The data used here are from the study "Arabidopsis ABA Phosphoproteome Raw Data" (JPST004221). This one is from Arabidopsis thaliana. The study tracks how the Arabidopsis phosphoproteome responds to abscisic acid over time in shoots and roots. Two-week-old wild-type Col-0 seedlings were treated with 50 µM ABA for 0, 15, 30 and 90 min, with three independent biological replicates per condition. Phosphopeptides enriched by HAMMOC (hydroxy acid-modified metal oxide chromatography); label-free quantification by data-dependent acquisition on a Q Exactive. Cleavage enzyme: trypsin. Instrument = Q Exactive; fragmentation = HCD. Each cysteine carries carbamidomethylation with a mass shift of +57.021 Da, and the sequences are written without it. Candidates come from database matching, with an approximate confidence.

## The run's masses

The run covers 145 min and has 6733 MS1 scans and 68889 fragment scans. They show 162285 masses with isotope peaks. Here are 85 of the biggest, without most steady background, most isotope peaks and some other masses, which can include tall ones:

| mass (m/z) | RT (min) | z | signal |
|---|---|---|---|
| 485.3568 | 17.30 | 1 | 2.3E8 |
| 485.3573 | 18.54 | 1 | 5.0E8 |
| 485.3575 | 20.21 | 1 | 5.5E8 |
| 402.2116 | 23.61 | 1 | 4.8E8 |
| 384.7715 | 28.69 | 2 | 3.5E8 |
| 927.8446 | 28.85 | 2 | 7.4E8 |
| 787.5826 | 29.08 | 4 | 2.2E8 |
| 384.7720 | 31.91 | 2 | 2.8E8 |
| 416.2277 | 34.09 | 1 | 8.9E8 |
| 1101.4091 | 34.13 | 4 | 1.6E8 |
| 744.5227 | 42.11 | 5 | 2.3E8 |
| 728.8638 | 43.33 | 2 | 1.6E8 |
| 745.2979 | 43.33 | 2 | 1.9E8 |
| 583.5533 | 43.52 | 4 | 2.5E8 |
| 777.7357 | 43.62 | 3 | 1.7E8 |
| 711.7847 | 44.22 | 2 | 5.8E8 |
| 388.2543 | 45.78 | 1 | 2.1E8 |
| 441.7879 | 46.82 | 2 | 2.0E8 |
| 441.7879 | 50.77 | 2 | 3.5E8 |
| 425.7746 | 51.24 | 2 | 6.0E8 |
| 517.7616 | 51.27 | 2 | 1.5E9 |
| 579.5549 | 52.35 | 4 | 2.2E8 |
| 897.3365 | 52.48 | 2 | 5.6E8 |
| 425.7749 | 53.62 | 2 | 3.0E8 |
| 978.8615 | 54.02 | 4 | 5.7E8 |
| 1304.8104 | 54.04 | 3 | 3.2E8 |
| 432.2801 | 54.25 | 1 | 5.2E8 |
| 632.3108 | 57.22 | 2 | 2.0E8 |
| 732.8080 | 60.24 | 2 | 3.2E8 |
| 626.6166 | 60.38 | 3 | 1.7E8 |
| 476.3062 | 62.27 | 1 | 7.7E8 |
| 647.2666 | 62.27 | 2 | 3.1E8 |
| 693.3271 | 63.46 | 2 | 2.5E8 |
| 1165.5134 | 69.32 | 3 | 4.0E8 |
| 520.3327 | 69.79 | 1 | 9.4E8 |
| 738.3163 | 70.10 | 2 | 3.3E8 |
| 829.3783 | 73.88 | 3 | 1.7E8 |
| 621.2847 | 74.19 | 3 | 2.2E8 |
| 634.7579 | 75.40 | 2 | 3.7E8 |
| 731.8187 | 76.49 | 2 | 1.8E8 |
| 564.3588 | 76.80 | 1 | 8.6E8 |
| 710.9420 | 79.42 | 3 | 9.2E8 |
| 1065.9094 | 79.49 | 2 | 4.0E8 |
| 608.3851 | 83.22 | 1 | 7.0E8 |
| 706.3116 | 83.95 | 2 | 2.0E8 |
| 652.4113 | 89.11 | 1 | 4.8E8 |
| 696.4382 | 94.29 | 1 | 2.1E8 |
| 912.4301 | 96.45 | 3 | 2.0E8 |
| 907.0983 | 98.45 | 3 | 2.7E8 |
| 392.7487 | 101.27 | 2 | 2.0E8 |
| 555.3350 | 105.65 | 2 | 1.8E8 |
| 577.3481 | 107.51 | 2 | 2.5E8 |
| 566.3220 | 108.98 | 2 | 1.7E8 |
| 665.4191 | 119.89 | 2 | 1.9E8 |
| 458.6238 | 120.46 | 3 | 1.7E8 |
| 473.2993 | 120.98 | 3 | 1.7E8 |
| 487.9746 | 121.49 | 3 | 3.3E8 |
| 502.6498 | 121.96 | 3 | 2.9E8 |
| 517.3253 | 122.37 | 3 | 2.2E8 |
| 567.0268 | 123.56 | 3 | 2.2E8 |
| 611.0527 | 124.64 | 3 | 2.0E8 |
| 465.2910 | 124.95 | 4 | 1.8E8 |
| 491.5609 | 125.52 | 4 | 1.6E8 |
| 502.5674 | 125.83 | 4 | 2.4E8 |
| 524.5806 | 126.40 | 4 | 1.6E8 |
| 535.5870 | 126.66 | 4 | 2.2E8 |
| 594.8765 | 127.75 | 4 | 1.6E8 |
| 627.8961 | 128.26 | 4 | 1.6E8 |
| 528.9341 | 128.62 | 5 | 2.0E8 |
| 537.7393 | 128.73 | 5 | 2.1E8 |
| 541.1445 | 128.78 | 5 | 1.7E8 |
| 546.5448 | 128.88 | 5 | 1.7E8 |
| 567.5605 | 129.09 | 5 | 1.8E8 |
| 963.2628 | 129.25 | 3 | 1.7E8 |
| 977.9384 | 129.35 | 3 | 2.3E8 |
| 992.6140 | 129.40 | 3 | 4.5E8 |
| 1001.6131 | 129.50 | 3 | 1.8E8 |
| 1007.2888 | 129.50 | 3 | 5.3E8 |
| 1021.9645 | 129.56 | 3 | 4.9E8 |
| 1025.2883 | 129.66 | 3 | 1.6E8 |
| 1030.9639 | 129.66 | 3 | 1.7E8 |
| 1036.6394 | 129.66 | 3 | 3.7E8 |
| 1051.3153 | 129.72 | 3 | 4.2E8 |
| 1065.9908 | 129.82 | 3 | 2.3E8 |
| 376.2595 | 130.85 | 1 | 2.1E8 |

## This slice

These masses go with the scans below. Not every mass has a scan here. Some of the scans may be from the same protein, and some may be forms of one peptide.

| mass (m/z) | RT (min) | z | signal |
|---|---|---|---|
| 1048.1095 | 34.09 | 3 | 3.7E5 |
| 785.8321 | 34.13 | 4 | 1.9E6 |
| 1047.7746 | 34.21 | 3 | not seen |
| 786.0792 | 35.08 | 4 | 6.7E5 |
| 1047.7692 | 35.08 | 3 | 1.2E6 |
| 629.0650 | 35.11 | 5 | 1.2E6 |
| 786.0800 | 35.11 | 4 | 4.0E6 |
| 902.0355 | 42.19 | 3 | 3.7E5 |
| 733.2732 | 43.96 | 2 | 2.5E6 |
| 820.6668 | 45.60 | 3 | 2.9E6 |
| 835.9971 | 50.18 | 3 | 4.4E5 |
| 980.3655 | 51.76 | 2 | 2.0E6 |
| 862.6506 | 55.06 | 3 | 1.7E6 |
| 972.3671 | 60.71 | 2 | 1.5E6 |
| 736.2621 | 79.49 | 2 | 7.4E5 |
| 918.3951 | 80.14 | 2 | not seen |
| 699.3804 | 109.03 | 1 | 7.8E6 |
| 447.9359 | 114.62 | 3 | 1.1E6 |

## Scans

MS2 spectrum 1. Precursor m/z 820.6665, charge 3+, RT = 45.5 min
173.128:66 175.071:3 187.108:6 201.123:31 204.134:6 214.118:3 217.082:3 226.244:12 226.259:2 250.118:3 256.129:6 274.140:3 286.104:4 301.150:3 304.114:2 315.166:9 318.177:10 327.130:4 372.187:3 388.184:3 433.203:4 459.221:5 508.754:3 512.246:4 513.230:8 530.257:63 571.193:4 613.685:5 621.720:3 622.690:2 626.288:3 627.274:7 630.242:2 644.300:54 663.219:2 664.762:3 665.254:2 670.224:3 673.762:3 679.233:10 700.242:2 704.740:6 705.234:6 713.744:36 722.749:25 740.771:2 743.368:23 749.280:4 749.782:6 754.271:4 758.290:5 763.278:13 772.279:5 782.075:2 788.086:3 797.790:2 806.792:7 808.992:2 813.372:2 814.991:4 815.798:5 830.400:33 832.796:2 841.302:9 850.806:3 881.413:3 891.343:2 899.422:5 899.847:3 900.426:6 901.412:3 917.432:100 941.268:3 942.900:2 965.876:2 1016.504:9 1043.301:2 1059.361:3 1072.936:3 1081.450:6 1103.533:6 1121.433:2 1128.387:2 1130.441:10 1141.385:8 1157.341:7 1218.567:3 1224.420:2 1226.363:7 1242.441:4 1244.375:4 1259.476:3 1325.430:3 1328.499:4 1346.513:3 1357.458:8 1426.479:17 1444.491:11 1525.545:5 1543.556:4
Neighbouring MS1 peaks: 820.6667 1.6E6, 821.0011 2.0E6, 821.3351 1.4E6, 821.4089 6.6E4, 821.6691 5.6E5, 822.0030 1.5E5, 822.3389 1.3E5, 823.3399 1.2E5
Peak assignments:
- 204.134: y2
- 318.177: y3
- 433.203: y4
- 530.257: y5
- 644.300: y6
- 743.368: y7
- 372.187: y7(2+)
- 830.400: y8
- 917.432: y9
- 459.221: y9(2+)
- 1016.504: y10
- 508.754: y10(2+)
- 1103.533: y11
- 1218.567: y12
- 1130.441: y20(2+)
- 201.123: b2
- 315.166: b3
- 1141.385: b9
- 571.193: b9(2+)
- 1242.441: b10
- 621.720: b10(2+)
- 1357.458: b11
- 679.233: b11(2+)
- 1444.491: b12
- 722.749: b12(2+)
- 1543.556: b13
- 772.279: b13(2+)
- 815.798: b14(2+)
- 965.876: b17(2+)
- 187.108: y2-NH3
- 301.150: y3-NH3
- 512.246: y5-H2O
- 513.230: y5-NH3
- 626.288: y6-H2O
- 627.274: y6-NH3
- 813.372: y8-NH3
- 899.422: y9-H2O
- 942.900: y18-H3PO4(2+)
- 1081.450: y20-H3PO4(2+)
- 1121.433: y20-H2O(2+)
- 1224.420: b10-H2O
- 1259.476: b11-H3PO4
- 630.242: b11-H3PO4(2+)
- 670.224: b11-H2O(2+)
- 1346.513: b12-H3PO4
- 1426.479: b12-H2O
- 673.762: b12-H3PO4(2+)
- 713.744: b12-H2O(2+)
- 1525.545: b13-H2O
- 763.278: b13-H2O(2+)
- 806.792: b14-H2O(2+)
- 850.806: b15-NH3(2+)
- 899.847: b16-H2O(2+)
- 173.128: a2
- 814.991: p-NH3(3+)
- 175.071: int SS
- 214.118: int VN
- 217.082: int TD
- 256.129: int SVS-H2O
- 274.140: int SVS
- 286.104: int TDS-H2O
- 304.114: int TDS
- 327.130: int NPD
- 388.184: int SSVN
Possible sequences:
- TVNYDS(ph)HDETDSVSSVNPDNGK (confident)
Source protein: Calcium-binding EF hand family protein (AN1_LOCUS2300, A0A654ECX6)

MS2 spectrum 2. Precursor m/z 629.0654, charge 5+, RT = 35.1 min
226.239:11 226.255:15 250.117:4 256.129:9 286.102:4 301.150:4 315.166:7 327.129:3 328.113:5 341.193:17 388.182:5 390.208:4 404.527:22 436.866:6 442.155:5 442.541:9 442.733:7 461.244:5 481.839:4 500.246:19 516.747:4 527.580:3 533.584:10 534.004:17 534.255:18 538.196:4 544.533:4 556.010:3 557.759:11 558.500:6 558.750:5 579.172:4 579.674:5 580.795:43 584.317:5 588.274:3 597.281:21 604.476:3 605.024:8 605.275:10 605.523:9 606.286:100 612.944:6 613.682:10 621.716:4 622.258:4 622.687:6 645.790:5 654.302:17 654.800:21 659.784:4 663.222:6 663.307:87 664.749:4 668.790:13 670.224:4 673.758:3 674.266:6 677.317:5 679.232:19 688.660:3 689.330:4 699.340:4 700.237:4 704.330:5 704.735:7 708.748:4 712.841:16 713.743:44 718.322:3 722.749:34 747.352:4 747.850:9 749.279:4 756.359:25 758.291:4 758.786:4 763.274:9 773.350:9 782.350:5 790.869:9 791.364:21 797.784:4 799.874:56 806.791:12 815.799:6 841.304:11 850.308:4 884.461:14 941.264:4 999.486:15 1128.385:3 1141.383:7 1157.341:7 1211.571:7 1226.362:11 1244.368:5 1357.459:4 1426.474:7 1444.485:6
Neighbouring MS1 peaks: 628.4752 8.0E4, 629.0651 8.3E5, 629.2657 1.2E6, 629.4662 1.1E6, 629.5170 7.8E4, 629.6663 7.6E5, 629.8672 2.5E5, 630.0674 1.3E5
Compared with scan 1, this peptide measures about 681.31 Da heavier. Shared peaks include that scan's b3, b9, b10(2+), b11, b11(2+), b12, b12(2+) and b14(2+). Moved by the same mass, divided by the ion's charge: scan 1's y3 to 999.486 (y9 here), y5 to 1211.571 (y11 here), y7(2+) to 712.841 (y13(2+) here), y9(2+) to 799.874 (y15(2+) here).
Peak assignments:
- 341.193: y3
- 584.317: y5
- 699.340: y6
- 884.461: y8
- 442.733: y8(2+)
- 999.486: y9
- 500.246: y9(2+)
- 557.759: y10(2+)
- 1211.571: y11
- 606.286: y11(2+)
- 404.527: y11(3+)
- 663.307: y12(2+)
- 442.541: y12(3+)
- 712.841: y13(2+)
- 756.359: y14(2+)
- 799.874: y15(2+)
- 533.584: y15(3+)
- 315.166: b3
- 1141.383: b9
- 621.716: b10(2+)
- 1357.459: b11
- 679.232: b11(2+)
- 1444.485: b12
- 722.749: b12(2+)
- 815.799: b14(2+)
- 597.281: y11-H2O(2+)
- 654.302: y12-H2O(2+)
- 654.800: y12-NH3(2+)
- 704.330: y13-NH3(2+)
- 747.352: y14-H2O(2+)
- 747.850: y14-NH3(2+)
- 790.869: y15-H2O(2+)
- 791.364: y15-NH3(2+)
- 670.224: b11-H2O(2+)
- 1426.474: b12-H2O
- 713.743: b12-H2O(2+)
- 763.274: b13-H2O(2+)
- 806.791: b14-H2O(2+)
- 850.308: b15-H2O(2+)
- 301.150: int SVN
- 327.129: int NPD
- 328.113: int PDN(deam)
- 388.182: int SSVN
- 442.155: int NPDN(deam)
Possible sequences:
- TVNY(ph)DSHDETDSVSSVNPDN(deam)GKDKDHGK (probable)
Source protein: Calcium-binding EF hand family protein (AN1_LOCUS2300, A0A654ECX6)

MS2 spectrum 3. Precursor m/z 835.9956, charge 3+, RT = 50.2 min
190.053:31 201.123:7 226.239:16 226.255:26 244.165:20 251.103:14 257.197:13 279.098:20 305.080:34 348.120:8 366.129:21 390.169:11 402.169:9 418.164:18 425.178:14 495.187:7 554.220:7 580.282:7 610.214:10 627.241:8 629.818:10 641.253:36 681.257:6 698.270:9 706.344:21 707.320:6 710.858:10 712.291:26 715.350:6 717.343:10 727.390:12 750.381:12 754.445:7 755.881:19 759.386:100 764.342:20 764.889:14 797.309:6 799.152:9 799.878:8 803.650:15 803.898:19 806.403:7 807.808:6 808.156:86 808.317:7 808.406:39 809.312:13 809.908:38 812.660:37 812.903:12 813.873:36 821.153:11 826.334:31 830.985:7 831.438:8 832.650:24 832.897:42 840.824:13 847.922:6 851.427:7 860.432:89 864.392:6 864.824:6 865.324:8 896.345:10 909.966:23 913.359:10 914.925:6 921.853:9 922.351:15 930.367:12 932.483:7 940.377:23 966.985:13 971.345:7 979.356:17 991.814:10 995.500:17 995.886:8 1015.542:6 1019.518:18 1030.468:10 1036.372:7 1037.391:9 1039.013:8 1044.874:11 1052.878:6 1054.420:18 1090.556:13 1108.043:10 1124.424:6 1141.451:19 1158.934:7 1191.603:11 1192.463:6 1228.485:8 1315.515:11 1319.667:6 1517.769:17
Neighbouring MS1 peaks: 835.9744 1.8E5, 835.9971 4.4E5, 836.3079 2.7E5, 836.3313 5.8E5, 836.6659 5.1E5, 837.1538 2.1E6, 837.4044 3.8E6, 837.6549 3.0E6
Peak assignments:
- 244.165: y2
- 425.178: y3
- 554.220: y4
- 641.253: y5
- 712.291: y6
- 940.377: y8
- 1054.420: y9
- 1141.451: y10
- 1228.485: y11
- 1315.515: y12
- 797.309: y14(2+)
- 840.824: y15(2+)
- 279.098: b2
- 366.129: b3
- 627.241: b5
- 698.270: b6
- 826.334: b7
- 913.359: b8
- 1037.391: y9-NH3
- 1124.424: y10-NH3
- 348.120: b3-H2O
- 495.187: b4-H2O
- 610.214: b5-NH3
- 681.257: b6-NH3
- 809.312: b7-NH3
- 896.345: b8-NH3
- 251.103: a2
Possible sequences:
- YDSFNAQSYDSSSNNNASET(ph)PK (confident)
Source protein: Calcium-binding EF hand family protein (AN1_LOCUS2300, A0A654ECX6)

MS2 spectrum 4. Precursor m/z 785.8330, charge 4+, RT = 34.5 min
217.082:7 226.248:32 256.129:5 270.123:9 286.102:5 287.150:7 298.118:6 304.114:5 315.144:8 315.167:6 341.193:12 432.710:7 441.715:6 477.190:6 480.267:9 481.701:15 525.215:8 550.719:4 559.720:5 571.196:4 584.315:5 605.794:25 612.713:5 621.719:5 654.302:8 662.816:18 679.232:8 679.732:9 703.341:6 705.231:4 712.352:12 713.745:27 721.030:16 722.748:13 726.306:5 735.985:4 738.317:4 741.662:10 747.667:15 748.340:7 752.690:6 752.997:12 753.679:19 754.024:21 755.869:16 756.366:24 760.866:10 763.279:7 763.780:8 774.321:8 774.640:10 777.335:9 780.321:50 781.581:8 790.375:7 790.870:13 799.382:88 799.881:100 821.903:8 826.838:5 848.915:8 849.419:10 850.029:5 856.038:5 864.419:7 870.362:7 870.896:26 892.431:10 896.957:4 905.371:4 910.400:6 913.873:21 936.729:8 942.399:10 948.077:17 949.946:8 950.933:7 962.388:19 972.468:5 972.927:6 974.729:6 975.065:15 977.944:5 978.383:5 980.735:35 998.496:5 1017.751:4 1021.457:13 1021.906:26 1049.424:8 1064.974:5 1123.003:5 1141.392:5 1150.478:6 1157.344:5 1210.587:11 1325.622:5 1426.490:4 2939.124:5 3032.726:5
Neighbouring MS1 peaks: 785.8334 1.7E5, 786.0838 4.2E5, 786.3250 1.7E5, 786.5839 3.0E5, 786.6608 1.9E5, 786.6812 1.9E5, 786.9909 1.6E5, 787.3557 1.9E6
Compared with scan 2, this peptide measures about 0.99 Da lighter. The peaks in common include scan 2's b3, b9, b10(2+), b11(2+), b12(2+), y3 and y5. Shifted by that mass, divided by the ion's charge: that scan's y9 to 998.496, y11 to 1210.587, y11(2+) to 605.794, y12(2+) to 662.816, y13(2+) to 712.352.
Peak assignments:
- 341.193: y3
- 584.315: y5
- 998.496: y9
- 1210.587: y11
- 605.794: y11(2+)
- 662.816: y12(2+)
- 712.352: y13(2+)
- 755.869: y14(2+)
- 799.382: y15(2+)
- 848.915: y16(2+)
- 892.431: y17(2+)
- 949.946: y18(2+)
- 980.735: y26(3+)
- 315.167: b3
- 1141.392: b9
- 571.196: b9(2+)
- 621.719: b10(2+)
- 679.232: b11(2+)
- 722.748: b12(2+)
- 654.302: y12-NH3(2+)
- 703.341: y13-H2O(2+)
- 790.375: y15-H2O(2+)
- 790.870: y15-NH3(2+)
- 612.713: b10-H2O(2+)
- 1426.490: b12-H2O
- 713.745: b12-H2O(2+)
- 763.279: b13-H2O(2+)
- 781.581: p-NH3(4+)
- 286.102: int TDS-H2O
- 304.114: int TDS
- 679.732: b11(2+)+i
- 756.366: y14(2+)+i
- 763.780: b13-H2O(2+)+i
- 799.881: y15(2+)+i
- 849.419: y16(2+)+i
Possible sequences:
- TVNY(ph)DSHDETDSVSSVNPDNGKDKDHGK (probable)
- TVNYDS(ph)HDETDSVSSVNPDNGKDKDHGK (unlikely)
The doubt is over which residue is modified.
Source protein: Calcium-binding EF hand family protein (AN1_LOCUS2300, A0A654ECX6)

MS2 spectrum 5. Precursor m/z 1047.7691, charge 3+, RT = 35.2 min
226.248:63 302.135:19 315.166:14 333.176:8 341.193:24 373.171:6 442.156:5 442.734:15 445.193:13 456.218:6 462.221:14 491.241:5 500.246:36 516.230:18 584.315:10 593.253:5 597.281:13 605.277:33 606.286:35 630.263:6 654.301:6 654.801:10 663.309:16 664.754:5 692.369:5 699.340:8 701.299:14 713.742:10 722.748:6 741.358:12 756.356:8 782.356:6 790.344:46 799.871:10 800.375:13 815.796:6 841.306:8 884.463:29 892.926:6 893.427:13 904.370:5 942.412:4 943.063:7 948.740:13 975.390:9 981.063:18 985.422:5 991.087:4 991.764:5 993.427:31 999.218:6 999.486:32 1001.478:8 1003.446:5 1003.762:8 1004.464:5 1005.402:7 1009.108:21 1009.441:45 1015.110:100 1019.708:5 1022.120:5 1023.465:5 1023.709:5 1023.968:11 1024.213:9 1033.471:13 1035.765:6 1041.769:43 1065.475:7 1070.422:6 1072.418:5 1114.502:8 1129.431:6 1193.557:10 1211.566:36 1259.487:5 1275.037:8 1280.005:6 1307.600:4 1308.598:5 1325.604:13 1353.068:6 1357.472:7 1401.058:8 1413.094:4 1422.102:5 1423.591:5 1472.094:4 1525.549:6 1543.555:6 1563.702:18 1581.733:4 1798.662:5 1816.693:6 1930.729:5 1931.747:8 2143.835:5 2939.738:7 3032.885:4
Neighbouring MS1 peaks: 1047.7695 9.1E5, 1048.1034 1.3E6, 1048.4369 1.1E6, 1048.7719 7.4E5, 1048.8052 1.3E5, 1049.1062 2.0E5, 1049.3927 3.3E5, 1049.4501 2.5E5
Same neutral mass as scan 2, in a different charge state and at about the same time. A modification may sit on another residue here, which would move the fragments between the two sites. Shared peaks include scan 2's y8(2+), y9, y9(2+), y11, y11(2+), y12(2+), y14(2+) and y15(2+).
Peak assignments:
- 341.193: y3
- 456.218: y4
- 584.315: y5
- 699.340: y6
- 884.463: y8
- 442.734: y8(2+)
- 999.486: y9
- 500.246: y9(2+)
- 1114.502: y10
- 1211.566: y11
- 606.286: y11(2+)
- 1325.604: y12
- 663.309: y12(2+)
- 756.356: y14(2+)
- 799.871: y15(2+)
- 892.926: y17(2+)
- 1065.475: y20(2+)
- 1275.037: y23(2+)
- 981.063: y26(3+)
- 315.166: b3
- 593.253: b5
- 1357.472: b11
- 722.748: b12(2+)
- 1543.555: b13
- 815.796: b14(2+)
- 1816.693: b16
- 1930.729: b17
- 1129.431: b20(2+)
- 1401.058: b25(2+)
- 491.241: y9-H2O(2+)
- 1193.557: y11-H2O
- 597.281: y11-H2O(2+)
- 1307.600: y12-H2O
- 1308.598: y12-NH3
- 654.301: y12-H2O(2+)
- 654.801: y12-NH3(2+)
- 1581.733: y15-NH3
- 1422.102: y26-H3PO4(2+)
- 1259.487: b11-H3PO4
- 713.742: b12-H2O(2+)
- 1525.549: b13-H2O
- 1798.662: b16-H2O
- 1005.402: b18-H2O(2+)
- 1015.110: p-H3PO4(3+)
- 1041.769: p-H2O(3+)
- 302.135: int DSV
- 442.156: int NPDN(deam)
- 800.375: y15(2+)+i
- 1931.747: b17+i
Possible sequences:
- TVNYDS(ph)HDETDSVSSVNPDN(deam)GKDKDHGK (probable)
Source protein: Calcium-binding EF hand family protein (AN1_LOCUS2300, A0A654ECX6)

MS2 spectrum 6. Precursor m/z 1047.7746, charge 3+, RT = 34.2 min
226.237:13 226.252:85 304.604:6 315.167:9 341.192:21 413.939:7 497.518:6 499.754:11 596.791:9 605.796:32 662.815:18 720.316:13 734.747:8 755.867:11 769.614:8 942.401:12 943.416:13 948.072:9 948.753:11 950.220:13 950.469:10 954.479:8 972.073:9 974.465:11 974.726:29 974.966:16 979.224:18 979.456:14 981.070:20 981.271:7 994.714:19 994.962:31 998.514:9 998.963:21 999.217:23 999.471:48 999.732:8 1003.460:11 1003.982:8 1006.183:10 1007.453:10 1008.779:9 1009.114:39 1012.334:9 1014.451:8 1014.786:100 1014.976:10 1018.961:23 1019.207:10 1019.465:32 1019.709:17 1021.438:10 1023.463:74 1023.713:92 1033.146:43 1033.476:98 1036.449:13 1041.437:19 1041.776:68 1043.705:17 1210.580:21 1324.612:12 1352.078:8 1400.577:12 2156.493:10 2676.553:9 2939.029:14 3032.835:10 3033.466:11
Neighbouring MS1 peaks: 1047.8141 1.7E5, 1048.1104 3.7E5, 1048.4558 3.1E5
Peak assignments:
- 341.192: y3
- 998.514: y9
- 499.754: y9(2+)
- 1210.580: y11
- 605.796: y11(2+)
- 1324.612: y12
- 662.815: y12(2+)
- 755.867: y14(2+)
- 315.167: b3
- 1012.334: b8
- 1400.577: b25(2+)
- 596.791: y11-H2O(2+)
- 1014.786: p-H3PO4(3+)
- 1041.437: p-H2O(3+)
- 1041.776: p-NH3(3+)
Possible sequences:
- TVNY(ph)DSHDETDSVSSVNPDNGKDKDHGK with an M+1 precursor (possible)
- TVNYDS(ph)HDETDSVSSVNPDNGKDKDHGK with an M+1 precursor (unlikely)
- TVNYDSHDETDSVS(ph)SVNPDNGKDKDHGK with an M+1 precursor (unlikely)
- TVNYDSHDETDS(ph)VSSVNPDNGKDKDHGK with an M+1 precursor (unlikely)
The doubt is over which residue is modified.
Source protein: Calcium-binding EF hand family protein (AN1_LOCUS2300, A0A654ECX6)

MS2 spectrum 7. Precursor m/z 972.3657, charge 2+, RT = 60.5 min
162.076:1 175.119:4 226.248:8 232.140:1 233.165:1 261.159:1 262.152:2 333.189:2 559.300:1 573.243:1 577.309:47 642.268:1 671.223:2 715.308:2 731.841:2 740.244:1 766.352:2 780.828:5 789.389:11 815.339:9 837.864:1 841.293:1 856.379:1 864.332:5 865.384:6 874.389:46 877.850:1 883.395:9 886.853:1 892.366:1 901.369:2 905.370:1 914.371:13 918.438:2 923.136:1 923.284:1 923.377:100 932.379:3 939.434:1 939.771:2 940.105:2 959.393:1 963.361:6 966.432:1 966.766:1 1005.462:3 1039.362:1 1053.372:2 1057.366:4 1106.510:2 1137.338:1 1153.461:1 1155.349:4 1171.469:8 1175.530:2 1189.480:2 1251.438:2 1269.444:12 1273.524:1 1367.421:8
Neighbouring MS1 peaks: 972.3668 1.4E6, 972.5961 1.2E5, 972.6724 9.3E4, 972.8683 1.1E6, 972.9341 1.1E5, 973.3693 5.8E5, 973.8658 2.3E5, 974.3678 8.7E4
Peak assignments:
- 175.119: y1
- 262.152: y2
- 333.189: y3
- 577.309: y5
- 789.389: y7
- 918.438: y8
- 1005.462: y9
- 1106.510: y10
- 1273.524: y11
- 715.308: y12(2+)
- 780.828: y13(2+)
- 864.332: y14(2+)
- 671.223: b5
- 1155.349: b9
- 1367.421: b11
- 559.300: y5-H2O
- 1175.530: y11-H3PO4
- 731.841: y13-H3PO4(2+)
- 815.339: y14-H3PO4(2+)
- 573.243: b5-H3PO4
- 740.244: b6-H3PO4
- 841.293: b7-H3PO4
- 1057.366: b9-H3PO4
- 1137.338: b9-H2O
- 1269.444: b11-H3PO4
- 923.377: p-H3PO4(2+)
- 963.361: p-H2O(2+)
Possible sequences:
- TDS(ph)MRS(ph)TSEPDPFASR (confident)
Source protein: Calcium-binding EF hand family protein (AN1_LOCUS2300, A0A654ECX6)

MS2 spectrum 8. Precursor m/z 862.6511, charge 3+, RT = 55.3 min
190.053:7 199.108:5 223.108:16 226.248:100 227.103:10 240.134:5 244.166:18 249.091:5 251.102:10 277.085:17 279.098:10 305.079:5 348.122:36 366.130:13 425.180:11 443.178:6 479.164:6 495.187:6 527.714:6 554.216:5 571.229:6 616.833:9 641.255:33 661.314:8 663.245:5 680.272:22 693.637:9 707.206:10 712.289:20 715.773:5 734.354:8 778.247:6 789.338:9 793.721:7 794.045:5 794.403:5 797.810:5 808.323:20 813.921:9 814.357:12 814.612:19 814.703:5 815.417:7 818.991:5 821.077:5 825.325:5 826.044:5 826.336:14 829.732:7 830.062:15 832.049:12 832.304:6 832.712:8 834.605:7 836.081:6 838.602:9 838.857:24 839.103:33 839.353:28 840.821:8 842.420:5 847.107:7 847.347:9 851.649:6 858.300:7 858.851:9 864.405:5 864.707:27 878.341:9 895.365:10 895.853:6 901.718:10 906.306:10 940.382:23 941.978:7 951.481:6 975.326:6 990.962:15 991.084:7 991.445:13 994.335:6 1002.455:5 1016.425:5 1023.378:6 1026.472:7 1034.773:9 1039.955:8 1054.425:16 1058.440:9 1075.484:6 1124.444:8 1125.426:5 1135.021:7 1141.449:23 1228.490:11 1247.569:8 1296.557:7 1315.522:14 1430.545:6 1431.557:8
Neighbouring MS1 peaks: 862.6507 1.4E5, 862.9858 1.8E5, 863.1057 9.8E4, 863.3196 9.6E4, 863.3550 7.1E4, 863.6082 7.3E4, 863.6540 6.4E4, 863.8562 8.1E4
Against scan 3, the neutral mass is about 79.97 Da heavier. The peaks in common include scan 3's y5, y6, y8, y9, y10, y11, y12 and y15(2+). Moved by the same mass: that scan's b5 to 707.206, b6 to 778.247, b7 to 906.306.
Peak assignments:
- 244.166: y2
- 425.180: y3
- 554.216: y4
- 641.255: y5
- 712.289: y6
- 826.336: y7
- 940.382: y8
- 1054.425: y9
- 527.714: y9(2+)
- 1141.449: y10
- 571.229: y10(2+)
- 1228.490: y11
- 1315.522: y12
- 1430.545: y13
- 715.773: y13(2+)
- 840.821: y15(2+)
- 279.098: b2
- 707.206: b5
- 778.247: b6
- 906.306: b7
- 1124.444: y10-NH3
- 832.304: y15-NH3(2+)
- 895.853: y16-H2O(2+)
- 348.122: b3-H3PO4
- 495.187: b4-H3PO4
- 680.272: b6-H3PO4
- 808.323: b7-H3PO4
- 895.365: b8-H3PO4
- 975.326: b8-H2O
- 1058.440: b9-H3PO4
- 251.102: a2
- 366.130: int SYD
- 1431.557: y13+i
Possible sequences:
- YDS(ph)FNAQSYDSSSNNNASET(ph)PK (confident)
Source protein: Calcium-binding EF hand family protein (AN1_LOCUS2300, A0A654ECX6)

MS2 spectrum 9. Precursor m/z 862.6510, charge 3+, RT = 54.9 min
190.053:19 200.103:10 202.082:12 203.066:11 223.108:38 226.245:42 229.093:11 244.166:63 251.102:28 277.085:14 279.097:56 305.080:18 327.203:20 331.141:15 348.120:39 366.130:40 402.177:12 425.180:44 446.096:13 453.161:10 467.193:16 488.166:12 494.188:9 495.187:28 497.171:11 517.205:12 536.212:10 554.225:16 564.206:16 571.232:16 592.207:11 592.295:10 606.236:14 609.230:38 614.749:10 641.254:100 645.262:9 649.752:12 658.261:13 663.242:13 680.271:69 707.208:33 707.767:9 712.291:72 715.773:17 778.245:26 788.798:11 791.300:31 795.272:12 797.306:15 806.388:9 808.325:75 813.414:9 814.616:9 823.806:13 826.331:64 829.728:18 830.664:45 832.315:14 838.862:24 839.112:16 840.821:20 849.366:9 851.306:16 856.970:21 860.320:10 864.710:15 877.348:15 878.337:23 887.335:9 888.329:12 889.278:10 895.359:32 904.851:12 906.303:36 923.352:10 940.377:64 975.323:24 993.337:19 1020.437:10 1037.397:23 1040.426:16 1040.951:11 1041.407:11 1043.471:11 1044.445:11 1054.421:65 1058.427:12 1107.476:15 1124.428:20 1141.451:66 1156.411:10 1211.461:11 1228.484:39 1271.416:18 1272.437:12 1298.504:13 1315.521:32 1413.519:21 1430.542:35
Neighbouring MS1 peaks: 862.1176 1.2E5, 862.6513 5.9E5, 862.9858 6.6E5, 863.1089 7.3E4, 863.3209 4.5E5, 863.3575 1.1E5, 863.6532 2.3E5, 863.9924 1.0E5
Same precursor as scan 8 and at about the same time. Recurring here: scan 8's y9, y10, y10(2+), y11, y12, y13, y13(2+) and y15(2+).
Peak assignments:
- 244.166: y2
- 425.180: y3
- 554.225: y4
- 641.254: y5
- 712.291: y6
- 826.331: y7
- 940.377: y8
- 1054.421: y9
- 1141.451: y10
- 571.232: y10(2+)
- 1228.484: y11
- 614.749: y11(2+)
- 1315.521: y12
- 658.261: y12(2+)
- 1430.542: y13
- 715.773: y13(2+)
- 797.306: y14(2+)
- 840.821: y15(2+)
- 904.851: y16(2+)
- 279.097: b2
- 446.096: b3
- 707.208: b5
- 778.245: b6
- 906.303: b7
- 993.337: b8
- 1271.416: b10
- 327.203: y3-H3PO4
- 536.212: y4-H2O
- 923.352: y8-NH3
- 1037.397: y9-NH3
- 1043.471: y10-H3PO4
- 1124.428: y10-NH3
- 1211.461: y11-NH3
- 606.236: y11-NH3(2+)
- 649.752: y12-NH3(2+)
- 1413.519: y13-NH3
- 788.798: y14-NH3(2+)
- 832.315: y15-NH3(2+)
- 348.120: b3-H3PO4
- 495.187: b4-H3PO4
- 609.230: b5-H3PO4
- 680.271: b6-H3PO4
- 808.325: b7-H3PO4
- 889.278: b7-NH3
- 895.359: b8-H3PO4
- 975.323: b8-H2O
- 1058.427: b9-H3PO4
- 251.102: a2
- 856.970: p-NH3(3+)
- 200.103: int AQ
- 202.082: int SN
- 203.066: int DS
- 229.093: int NN
- 366.130: int SYD
- 453.161: int SYDS
- 494.188: int QSYD
Possible sequences:
- YDS(ph)FNAQSYDSSSNNNASET(ph)PK (confident)
Source protein: Calcium-binding EF hand family protein (AN1_LOCUS2300, A0A654ECX6)

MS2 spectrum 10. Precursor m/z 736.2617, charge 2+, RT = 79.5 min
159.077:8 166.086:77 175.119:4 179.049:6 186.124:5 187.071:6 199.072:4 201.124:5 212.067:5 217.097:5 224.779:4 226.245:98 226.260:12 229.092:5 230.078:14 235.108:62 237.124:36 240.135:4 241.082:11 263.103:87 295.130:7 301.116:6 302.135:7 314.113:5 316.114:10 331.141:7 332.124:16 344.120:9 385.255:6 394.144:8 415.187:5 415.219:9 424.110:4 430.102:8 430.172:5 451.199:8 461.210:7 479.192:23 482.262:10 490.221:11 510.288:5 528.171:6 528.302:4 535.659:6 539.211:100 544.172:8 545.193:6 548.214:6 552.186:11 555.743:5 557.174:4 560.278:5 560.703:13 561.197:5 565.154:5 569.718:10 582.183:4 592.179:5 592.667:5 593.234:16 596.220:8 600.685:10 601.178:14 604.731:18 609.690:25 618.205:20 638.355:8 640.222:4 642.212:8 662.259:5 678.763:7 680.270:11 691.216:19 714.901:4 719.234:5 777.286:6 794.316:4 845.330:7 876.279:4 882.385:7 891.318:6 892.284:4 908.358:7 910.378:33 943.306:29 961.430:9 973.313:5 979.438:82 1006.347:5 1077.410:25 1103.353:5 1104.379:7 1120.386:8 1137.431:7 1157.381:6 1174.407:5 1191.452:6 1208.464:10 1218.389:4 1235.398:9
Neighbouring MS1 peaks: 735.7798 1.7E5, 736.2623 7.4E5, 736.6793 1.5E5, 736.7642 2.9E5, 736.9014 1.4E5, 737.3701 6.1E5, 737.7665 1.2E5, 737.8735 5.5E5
Peak assignments:
- 166.086: y1
- 237.124: y2
- 263.103: b2
- 430.102: b3
- 691.216: b5
- 892.284: b7
- 1006.347: b8
- 1120.386: b9
- 1235.398: b10
- 332.124: b3-H3PO4
- 479.192: b4-H3PO4
- 593.234: b5-H3PO4
- 680.270: b6-H3PO4
- 794.316: b7-H3PO4
- 908.358: b8-H3PO4
- 1103.353: b9-NH3
- 1137.431: b10-H3PO4
- 1218.389: b10-NH3
- 1208.464: b11-H3PO4
- 235.108: a2
- 301.116: int NDA
- 344.120: int NND
- 430.172: int NSNN
Possible sequences:
- FDS(ph)FNSNNNDAF (confident)
Source protein: Calcium-binding EF hand family protein (AN1_LOCUS2300, A0A654ECX6)

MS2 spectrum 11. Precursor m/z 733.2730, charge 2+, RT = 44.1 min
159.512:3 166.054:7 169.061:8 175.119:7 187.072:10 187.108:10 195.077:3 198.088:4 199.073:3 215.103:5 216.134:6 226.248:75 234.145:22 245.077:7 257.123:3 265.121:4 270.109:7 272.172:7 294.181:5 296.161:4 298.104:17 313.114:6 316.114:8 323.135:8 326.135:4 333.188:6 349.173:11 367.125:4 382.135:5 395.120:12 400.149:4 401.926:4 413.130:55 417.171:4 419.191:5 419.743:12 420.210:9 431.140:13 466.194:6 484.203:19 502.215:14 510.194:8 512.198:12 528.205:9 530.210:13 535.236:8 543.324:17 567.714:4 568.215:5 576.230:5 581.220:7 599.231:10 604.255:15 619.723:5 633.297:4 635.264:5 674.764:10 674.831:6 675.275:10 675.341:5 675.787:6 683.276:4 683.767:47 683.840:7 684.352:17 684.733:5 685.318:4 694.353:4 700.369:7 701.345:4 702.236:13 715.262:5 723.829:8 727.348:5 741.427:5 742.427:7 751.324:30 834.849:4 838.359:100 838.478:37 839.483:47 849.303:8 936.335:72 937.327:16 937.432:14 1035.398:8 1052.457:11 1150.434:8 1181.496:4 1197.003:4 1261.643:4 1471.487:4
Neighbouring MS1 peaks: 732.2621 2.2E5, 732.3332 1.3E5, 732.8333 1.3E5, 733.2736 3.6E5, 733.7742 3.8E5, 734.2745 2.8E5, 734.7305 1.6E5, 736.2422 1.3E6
Peak assignments:
- 234.145: y2
- 349.173: y3
- 420.210: y4
- 535.236: y5
- 702.236: y6
- 849.303: y7
- 936.335: y8
- 1035.398: y9
- 1150.434: y10
- 187.072: b2
- 316.114: b3
- 431.140: b4
- 530.210: b5
- 216.134: y2-H2O
- 604.255: y6-H3PO4
- 751.324: y7-H3PO4
- 838.359: y8-H3PO4
- 937.432: y9-H3PO4
- 1052.457: y10-H3PO4
- 1181.496: y11-H3PO4
- 169.061: b2-H2O
- 298.104: b3-H2O
- 413.130: b4-H2O
- 512.198: b5-H2O
- 599.231: b6-H2O
- 502.215: a5
- 187.108: int VS
- 215.103: int DV
- 245.077: int ED
Possible sequences:
- EGEDVSFS(ph)DADSK (confident)
Source protein: Calcium-binding EF hand family protein (AN1_LOCUS2300, A0A654ECX6)

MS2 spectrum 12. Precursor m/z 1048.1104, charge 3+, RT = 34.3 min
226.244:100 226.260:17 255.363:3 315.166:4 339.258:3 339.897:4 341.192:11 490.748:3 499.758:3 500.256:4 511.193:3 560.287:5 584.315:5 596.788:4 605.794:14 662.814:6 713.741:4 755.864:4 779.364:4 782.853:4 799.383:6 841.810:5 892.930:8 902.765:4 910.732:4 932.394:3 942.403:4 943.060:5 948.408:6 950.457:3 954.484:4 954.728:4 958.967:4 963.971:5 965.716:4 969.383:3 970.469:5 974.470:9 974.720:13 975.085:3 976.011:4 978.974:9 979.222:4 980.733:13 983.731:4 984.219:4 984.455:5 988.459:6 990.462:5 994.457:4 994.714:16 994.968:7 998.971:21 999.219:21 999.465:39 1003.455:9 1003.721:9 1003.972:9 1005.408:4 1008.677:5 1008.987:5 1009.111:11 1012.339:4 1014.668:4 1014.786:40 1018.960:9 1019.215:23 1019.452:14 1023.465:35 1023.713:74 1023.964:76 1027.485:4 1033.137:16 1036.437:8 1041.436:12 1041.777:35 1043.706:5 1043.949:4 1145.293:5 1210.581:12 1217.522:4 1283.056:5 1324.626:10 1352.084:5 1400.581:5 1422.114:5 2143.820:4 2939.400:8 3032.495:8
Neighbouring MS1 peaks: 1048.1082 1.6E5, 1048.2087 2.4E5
Peak assignments:
- 341.192: y3
- 584.315: y5
- 499.758: y9(2+)
- 1210.581: y11
- 605.794: y11(2+)
- 1324.626: y12
- 662.814: y12(2+)
- 755.864: y14(2+)
- 799.383: y15(2+)
- 980.733: y26(3+)
- 315.166: b3
- 1012.339: b8
- 1400.581: b25(2+)
- 490.748: y9-H2O(2+)
- 596.788: y11-H2O(2+)
- 1283.056: y24-H3PO4(2+)
- 713.741: b12-H2O(2+)
- 1014.786: p-H3PO4(3+)
- 1041.436: p-H2O(3+)
- 1041.777: p-NH3(3+)
- 500.256: y9(2+)+i
Possible sequences:
- TVNYDS(ph)HDETDSVSSVNPDNGKDKDHGK with an M+2 precursor (likely)
- TVNYDSHDETDS(ph)VSSVNPDNGKDKDHGK with an M+2 precursor (unlikely)
The doubt is over which residue is modified.
Source protein: Calcium-binding EF hand family protein (AN1_LOCUS2300, A0A654ECX6), if the peptide is right

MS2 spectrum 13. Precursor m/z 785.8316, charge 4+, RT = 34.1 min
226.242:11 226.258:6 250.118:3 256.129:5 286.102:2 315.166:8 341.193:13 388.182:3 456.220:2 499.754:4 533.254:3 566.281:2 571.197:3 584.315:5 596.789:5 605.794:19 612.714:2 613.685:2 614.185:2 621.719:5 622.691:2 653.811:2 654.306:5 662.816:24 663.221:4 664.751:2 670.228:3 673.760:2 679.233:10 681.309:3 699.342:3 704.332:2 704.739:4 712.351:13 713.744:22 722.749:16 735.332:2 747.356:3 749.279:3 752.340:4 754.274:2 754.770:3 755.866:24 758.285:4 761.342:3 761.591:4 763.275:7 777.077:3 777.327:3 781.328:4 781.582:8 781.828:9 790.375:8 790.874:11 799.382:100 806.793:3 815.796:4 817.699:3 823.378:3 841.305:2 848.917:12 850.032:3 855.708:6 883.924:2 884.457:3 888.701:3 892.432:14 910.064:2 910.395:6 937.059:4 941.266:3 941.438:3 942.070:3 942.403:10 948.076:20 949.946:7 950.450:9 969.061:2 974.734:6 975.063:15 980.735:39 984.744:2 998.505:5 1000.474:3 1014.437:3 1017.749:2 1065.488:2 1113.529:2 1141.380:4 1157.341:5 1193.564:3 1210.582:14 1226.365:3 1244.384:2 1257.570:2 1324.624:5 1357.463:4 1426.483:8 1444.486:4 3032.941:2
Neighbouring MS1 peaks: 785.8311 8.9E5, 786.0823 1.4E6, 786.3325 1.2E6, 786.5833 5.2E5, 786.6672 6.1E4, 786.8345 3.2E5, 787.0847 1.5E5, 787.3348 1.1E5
Same precursor as scan 4 and at about the same time. The peaks in common include that scan's y12(2+), y13(2+), y14(2+), y15(2+), y16(2+), y17(2+), y18(2+) and y26(3+).
Peak assignments:
- 341.193: y3
- 456.220: y4
- 584.315: y5
- 699.342: y6
- 884.457: y8
- 998.505: y9
- 499.754: y9(2+)
- 1113.529: y10
- 1210.582: y11
- 605.794: y11(2+)
- 1324.624: y12
- 662.816: y12(2+)
- 712.351: y13(2+)
- 755.866: y14(2+)
- 799.382: y15(2+)
- 533.254: y15(3+)
- 848.917: y16(2+)
- 566.281: y16(3+)
- 892.432: y17(2+)
- 949.946: y18(2+)
- 1000.474: y19(2+)
- 980.735: y26(3+)
- 315.166: b3
- 1141.380: b9
- 571.197: b9(2+)
- 621.719: b10(2+)
- 1357.463: b11
- 679.233: b11(2+)
- 1444.486: b12
- 722.749: b12(2+)
- 815.796: b14(2+)
- 1193.564: y11-NH3
- 596.789: y11-H2O(2+)
- 653.811: y12-H2O(2+)
- 654.306: y12-NH3(2+)
- 747.356: y14-NH3(2+)
- 790.375: y15-H2O(2+)
- 790.874: y15-NH3(2+)
- 883.924: y17-NH3(2+)
- 941.438: y18-NH3(2+)
- 612.714: b10-H2O(2+)
- 670.228: b11-H2O(2+)
- 1426.483: b12-H2O
- 713.744: b12-H2O(2+)
- 763.275: b13-H2O(2+)
- 806.793: b14-H2O(2+)
- 761.342: p-H3PO4(4+)
- 781.328: p-H2O(4+)
- 781.582: p-NH3(4+)
- 388.182: int SSVN
- 761.591: p-H3PO4(4+)+i
- 781.828: p-NH3(4+)+i
- 950.450: y18(2+)+i
Possible sequences:
- TVNY(ph)DSHDETDSVSSVNPDNGKDKDHGK (likely)
- TVNYDS(ph)HDETDSVSSVNPDNGKDKDHGK (unlikely)
The doubt is over which residue is modified.
Source protein: Calcium-binding EF hand family protein (AN1_LOCUS2300, A0A654ECX6)

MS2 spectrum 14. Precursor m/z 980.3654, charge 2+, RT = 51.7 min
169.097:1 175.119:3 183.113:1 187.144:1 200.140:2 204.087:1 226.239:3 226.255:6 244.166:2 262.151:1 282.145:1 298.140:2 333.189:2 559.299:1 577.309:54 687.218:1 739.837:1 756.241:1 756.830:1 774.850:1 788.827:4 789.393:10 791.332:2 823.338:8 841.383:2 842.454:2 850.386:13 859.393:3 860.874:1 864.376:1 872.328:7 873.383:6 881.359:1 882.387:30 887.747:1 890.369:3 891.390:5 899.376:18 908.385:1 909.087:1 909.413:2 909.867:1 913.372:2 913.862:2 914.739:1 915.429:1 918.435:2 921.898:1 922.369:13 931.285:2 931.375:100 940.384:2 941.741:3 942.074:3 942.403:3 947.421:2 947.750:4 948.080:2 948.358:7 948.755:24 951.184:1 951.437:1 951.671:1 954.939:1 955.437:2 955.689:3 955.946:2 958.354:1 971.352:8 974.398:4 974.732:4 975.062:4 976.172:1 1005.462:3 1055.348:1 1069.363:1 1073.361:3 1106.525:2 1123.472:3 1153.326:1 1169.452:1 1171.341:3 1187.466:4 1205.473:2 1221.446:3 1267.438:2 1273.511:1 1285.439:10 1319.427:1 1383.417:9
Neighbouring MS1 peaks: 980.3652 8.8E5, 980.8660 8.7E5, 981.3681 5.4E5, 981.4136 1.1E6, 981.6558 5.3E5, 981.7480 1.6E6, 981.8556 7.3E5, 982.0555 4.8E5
Relative to scan 7, the neutral mass is about 16.00 Da heavier. Recurring here: scan 7's y2, y3, y5, y7, y8, y9, y10 and y11. Shifted by that mass, divided by the ion's charge: scan 7's b5 to 687.218, b9 to 1171.341, b11 to 1383.417, y13(2+) to 788.827, y14(2+) to 872.328.
Peak assignments:
- 175.119: y1
- 262.151: y2
- 333.189: y3
- 577.309: y5
- 789.393: y7
- 918.435: y8
- 1005.462: y9
- 1106.525: y10
- 1273.511: y11
- 788.827: y13(2+)
- 872.328: y14(2+)
- 687.218: b5
- 1171.341: b9
- 1383.417: b11
- 559.299: y5-H2O
- 739.837: y13-H3PO4(2+)
- 756.830: y13-CH4SO(2+)
- 823.338: y14-H3PO4(2+)
- 756.241: b6-H3PO4
- 1073.361: b9-H3PO4
- 1153.326: b9-H2O
- 1285.439: b11-H3PO4
- 1319.427: b11-CH4SO
- 931.375: p-H3PO4(2+)
- 971.352: p-H2O(2+)
Possible sequences:
- TDS(ph)M(ox)RS(ph)TSEPDPFASR (probable)
Source protein: Calcium-binding EF hand family protein (AN1_LOCUS2300, A0A654ECX6)

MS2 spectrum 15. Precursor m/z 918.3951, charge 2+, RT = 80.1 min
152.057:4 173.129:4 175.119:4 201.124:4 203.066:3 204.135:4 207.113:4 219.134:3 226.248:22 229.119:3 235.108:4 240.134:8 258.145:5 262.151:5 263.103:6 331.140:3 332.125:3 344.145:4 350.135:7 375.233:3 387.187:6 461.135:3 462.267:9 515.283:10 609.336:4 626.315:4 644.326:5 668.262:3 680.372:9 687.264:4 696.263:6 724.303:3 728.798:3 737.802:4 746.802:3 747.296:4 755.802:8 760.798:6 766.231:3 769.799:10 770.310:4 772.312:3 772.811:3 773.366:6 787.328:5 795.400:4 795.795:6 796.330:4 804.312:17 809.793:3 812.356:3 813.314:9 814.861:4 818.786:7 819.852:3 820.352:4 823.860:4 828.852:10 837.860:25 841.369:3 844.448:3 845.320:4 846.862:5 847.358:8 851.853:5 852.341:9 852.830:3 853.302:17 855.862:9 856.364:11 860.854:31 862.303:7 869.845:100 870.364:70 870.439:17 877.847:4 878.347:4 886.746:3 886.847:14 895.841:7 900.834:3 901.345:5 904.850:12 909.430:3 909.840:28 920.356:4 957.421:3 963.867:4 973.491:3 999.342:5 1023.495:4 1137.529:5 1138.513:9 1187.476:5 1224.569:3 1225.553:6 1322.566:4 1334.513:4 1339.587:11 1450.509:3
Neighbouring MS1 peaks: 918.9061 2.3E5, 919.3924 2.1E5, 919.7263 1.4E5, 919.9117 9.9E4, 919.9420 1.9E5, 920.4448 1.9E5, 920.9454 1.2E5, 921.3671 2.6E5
Peak assignments:
- 175.119: y1
- 262.151: y2
- 375.233: y3
- 462.267: y4
- 609.336: y5
- 680.372: y6
- 795.400: y7
- 1023.495: y9
- 1138.513: y10
- 1225.553: y11
- 1339.587: y12
- 263.103: b2
- 350.135: b3
- 1322.566: y12-NH3
- 332.125: b3-H2O
- 235.108: a2
Possible sequences:
- FDSFNSN(deam)NNDAFSLSR (likely)
- FDSFN(deam)SNNNDAFSLSR (unlikely)
The doubt is over which residue is modified.
Source protein: Calcium-binding EF hand family protein (AN1_LOCUS2300, A0A654ECX6)

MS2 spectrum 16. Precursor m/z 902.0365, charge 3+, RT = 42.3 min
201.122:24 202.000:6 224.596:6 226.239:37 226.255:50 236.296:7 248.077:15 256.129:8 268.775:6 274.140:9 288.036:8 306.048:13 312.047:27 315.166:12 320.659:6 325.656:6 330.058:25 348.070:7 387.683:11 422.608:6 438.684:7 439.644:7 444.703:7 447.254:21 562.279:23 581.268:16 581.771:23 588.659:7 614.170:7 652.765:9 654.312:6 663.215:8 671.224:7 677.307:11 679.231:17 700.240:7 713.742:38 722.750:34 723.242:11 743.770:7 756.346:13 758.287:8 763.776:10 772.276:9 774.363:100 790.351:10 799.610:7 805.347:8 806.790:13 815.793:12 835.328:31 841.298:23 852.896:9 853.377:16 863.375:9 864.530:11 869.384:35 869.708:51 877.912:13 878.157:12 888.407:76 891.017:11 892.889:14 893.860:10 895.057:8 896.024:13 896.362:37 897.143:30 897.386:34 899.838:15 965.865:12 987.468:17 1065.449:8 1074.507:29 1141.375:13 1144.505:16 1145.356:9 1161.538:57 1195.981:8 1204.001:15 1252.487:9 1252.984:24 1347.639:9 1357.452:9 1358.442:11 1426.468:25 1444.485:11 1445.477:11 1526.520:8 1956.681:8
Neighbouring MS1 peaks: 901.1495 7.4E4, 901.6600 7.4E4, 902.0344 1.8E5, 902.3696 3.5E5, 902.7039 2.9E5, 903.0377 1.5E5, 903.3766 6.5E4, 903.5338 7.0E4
Relative to scan 5, the neutral mass is about 437.20 Da lighter. Shared peaks include that scan's b3, b11, b12(2+) and b14(2+). Moved by the same mass, divided by the ion's charge: scan 5's y8 to 447.254 (y4 here), y9 to 562.279 (y5 here), y10 to 677.307 (y6 here), y11 to 774.363 (y7 here), y11(2+) to 387.683 (y7(2+) here).
Peak assignments:
- 447.254: y4
- 562.279: y5
- 677.307: y6
- 774.363: y7
- 387.683: y7(2+)
- 888.407: y8
- 444.703: y8(2+)
- 987.468: y9
- 1074.507: y10
- 1161.538: y11
- 581.268: y11(2+)
- 1347.639: y13
- 1252.487: y22(2+)
- 835.328: y22(3+)
- 201.122: b2
- 315.166: b3
- 1141.375: b9
- 1357.452: b11
- 679.231: b11(2+)
- 1444.485: b12
- 722.750: b12(2+)
- 772.276: b13(2+)
- 815.793: b14(2+)
- 965.865: b17(2+)
- 756.346: y7-H2O
- 1144.505: y11-NH3
- 1065.449: y20-NH3(2+)
- 1426.468: b12-H2O
- 713.742: b12-H2O(2+)
- 1526.520: b13-NH3
- 763.776: b13-NH3(2+)
- 806.790: b14-H2O(2+)
- 899.838: b16-H2O(2+)
- 869.384: p-H3PO4(3+)
- 896.024: p-H2O(3+)
- 896.362: p-NH3(3+)
- 256.129: int SVS-H2O
- 274.140: int SVS
- 581.771: y11(2+)+i
- 1252.984: y22(2+)+i
- 1445.477: b12+i
Possible sequences:
- TVNY(ph)DSHDETDSVSSVNPDN(deam)GKDK (likely)
Source protein: Calcium-binding EF hand family protein (AN1_LOCUS2300, A0A654ECX6), if the peptide is right

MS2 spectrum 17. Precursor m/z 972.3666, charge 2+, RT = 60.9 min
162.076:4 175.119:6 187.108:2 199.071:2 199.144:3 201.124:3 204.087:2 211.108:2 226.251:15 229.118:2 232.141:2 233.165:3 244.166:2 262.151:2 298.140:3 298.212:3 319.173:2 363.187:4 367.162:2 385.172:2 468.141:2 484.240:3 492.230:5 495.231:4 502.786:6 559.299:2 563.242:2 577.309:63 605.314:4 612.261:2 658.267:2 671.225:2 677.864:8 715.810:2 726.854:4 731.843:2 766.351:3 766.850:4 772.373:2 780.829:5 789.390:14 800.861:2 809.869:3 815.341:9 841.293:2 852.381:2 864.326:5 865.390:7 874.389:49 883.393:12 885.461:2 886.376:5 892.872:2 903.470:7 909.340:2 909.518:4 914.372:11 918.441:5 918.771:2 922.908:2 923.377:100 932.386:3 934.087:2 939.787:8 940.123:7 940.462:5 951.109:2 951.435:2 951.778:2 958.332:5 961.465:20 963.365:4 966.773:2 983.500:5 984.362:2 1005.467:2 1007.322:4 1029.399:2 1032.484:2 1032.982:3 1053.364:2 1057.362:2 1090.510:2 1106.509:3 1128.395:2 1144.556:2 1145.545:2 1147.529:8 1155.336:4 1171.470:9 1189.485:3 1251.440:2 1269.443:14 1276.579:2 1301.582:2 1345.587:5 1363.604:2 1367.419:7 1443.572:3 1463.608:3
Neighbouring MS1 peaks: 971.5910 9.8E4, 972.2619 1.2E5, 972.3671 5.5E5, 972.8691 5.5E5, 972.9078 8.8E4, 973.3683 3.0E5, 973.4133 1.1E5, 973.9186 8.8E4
The same precursor as scan 7 and at about the same time. Recurring here: scan 7's y2, y5, y7, y8, y9, y10, y13(2+) and y14(2+).
Peak assignments:
- 175.119: y1
- 262.151: y2
- 577.309: y5
- 789.390: y7
- 918.441: y8
- 1005.467: y9
- 1106.509: y10
- 780.829: y13(2+)
- 864.326: y14(2+)
- 671.225: b5
- 1155.336: b9
- 1367.419: b11
- 559.299: y5-H2O
- 731.843: y13-H3PO4(2+)
- 815.341: y14-H3PO4(2+)
- 199.071: b2-H2O
- 841.293: b7-H3PO4
- 1057.362: b9-H3PO4
- 1269.443: b11-H3PO4
- 923.377: p-H3PO4(2+)
- 963.365: p-H2O(2+)
Possible sequences:
- TDS(ph)MRS(ph)TSEPDPFASR (probable)
Source protein: Calcium-binding EF hand family protein (AN1_LOCUS2300, A0A654ECX6)

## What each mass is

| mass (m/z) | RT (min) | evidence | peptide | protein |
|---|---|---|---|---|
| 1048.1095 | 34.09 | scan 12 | TVNYDS(ph)HDETDSVSSVNPDNGKDKDHGK with an M+2 precursor (uncertain) | Calcium-binding EF hand family protein (A0A654ECX6), if the peptide is right |
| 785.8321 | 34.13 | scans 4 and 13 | TVNY(ph)DSHDETDSVSSVNPDNGKDKDHGK (site uncertain) | Calcium-binding EF hand family protein (A0A654ECX6) |
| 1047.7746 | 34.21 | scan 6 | TVNY(ph)DSHDETDSVSSVNPDNGKDKDHGK with an M+1 precursor (site uncertain) | Calcium-binding EF hand family protein (A0A654ECX6) |
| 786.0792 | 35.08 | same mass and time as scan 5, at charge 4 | TVNYDS(ph)HDETDSVSSVNPDN(deam)GKDKDHGK | Calcium-binding EF hand family protein (A0A654ECX6) |
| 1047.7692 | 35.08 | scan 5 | TVNYDS(ph)HDETDSVSSVNPDN(deam)GKDKDHGK | Calcium-binding EF hand family protein (A0A654ECX6) |
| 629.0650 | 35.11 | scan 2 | TVNY(ph)DSHDETDSVSSVNPDN(deam)GKDKDHGK | Calcium-binding EF hand family protein (A0A654ECX6) |
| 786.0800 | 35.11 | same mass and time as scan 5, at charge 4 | TVNYDS(ph)HDETDSVSSVNPDN(deam)GKDKDHGK | Calcium-binding EF hand family protein (A0A654ECX6) |
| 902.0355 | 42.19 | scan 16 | TVNY(ph)DSHDETDSVSSVNPDN(deam)GKDK (uncertain) | Calcium-binding EF hand family protein (A0A654ECX6), if the peptide is right |
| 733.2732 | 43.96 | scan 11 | EGEDVSFS(ph)DADSK | Calcium-binding EF hand family protein (A0A654ECX6) |
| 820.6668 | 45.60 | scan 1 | TVNYDS(ph)HDETDSVSSVNPDNGK | Calcium-binding EF hand family protein (A0A654ECX6) |
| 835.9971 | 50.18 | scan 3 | YDSFNAQSYDSSSNNNASET(ph)PK | Calcium-binding EF hand family protein (A0A654ECX6) |
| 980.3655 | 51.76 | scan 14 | TDS(ph)M(ox)RS(ph)TSEPDPFASR | Calcium-binding EF hand family protein (A0A654ECX6) |
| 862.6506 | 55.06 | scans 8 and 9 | YDS(ph)FNAQSYDSSSNNNASET(ph)PK | Calcium-binding EF hand family protein (A0A654ECX6) |
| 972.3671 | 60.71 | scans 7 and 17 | TDS(ph)MRS(ph)TSEPDPFASR | Calcium-binding EF hand family protein (A0A654ECX6) |
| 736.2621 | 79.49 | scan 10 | FDS(ph)FNSNNNDAF | Calcium-binding EF hand family protein (A0A654ECX6) |
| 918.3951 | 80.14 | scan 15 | FDSFNSN(deam)NNDAFSLSR (site uncertain) | Calcium-binding EF hand family protein (A0A654ECX6) |
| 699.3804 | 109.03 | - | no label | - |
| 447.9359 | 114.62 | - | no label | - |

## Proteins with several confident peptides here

- Scans 1, 2, 3, 4, 5, 6, 7, 8, 9, 10, 11, 13, 14, 15 and 17: 7 peptides of Calcium-binding EF hand family protein (AN1_LOCUS2300, A0A654ECX6). These scans cover residues 840-852, 921-948, 1133-1164 and 1173-1194 of its 1248 residues. Scans 12 and 16 may belong here too.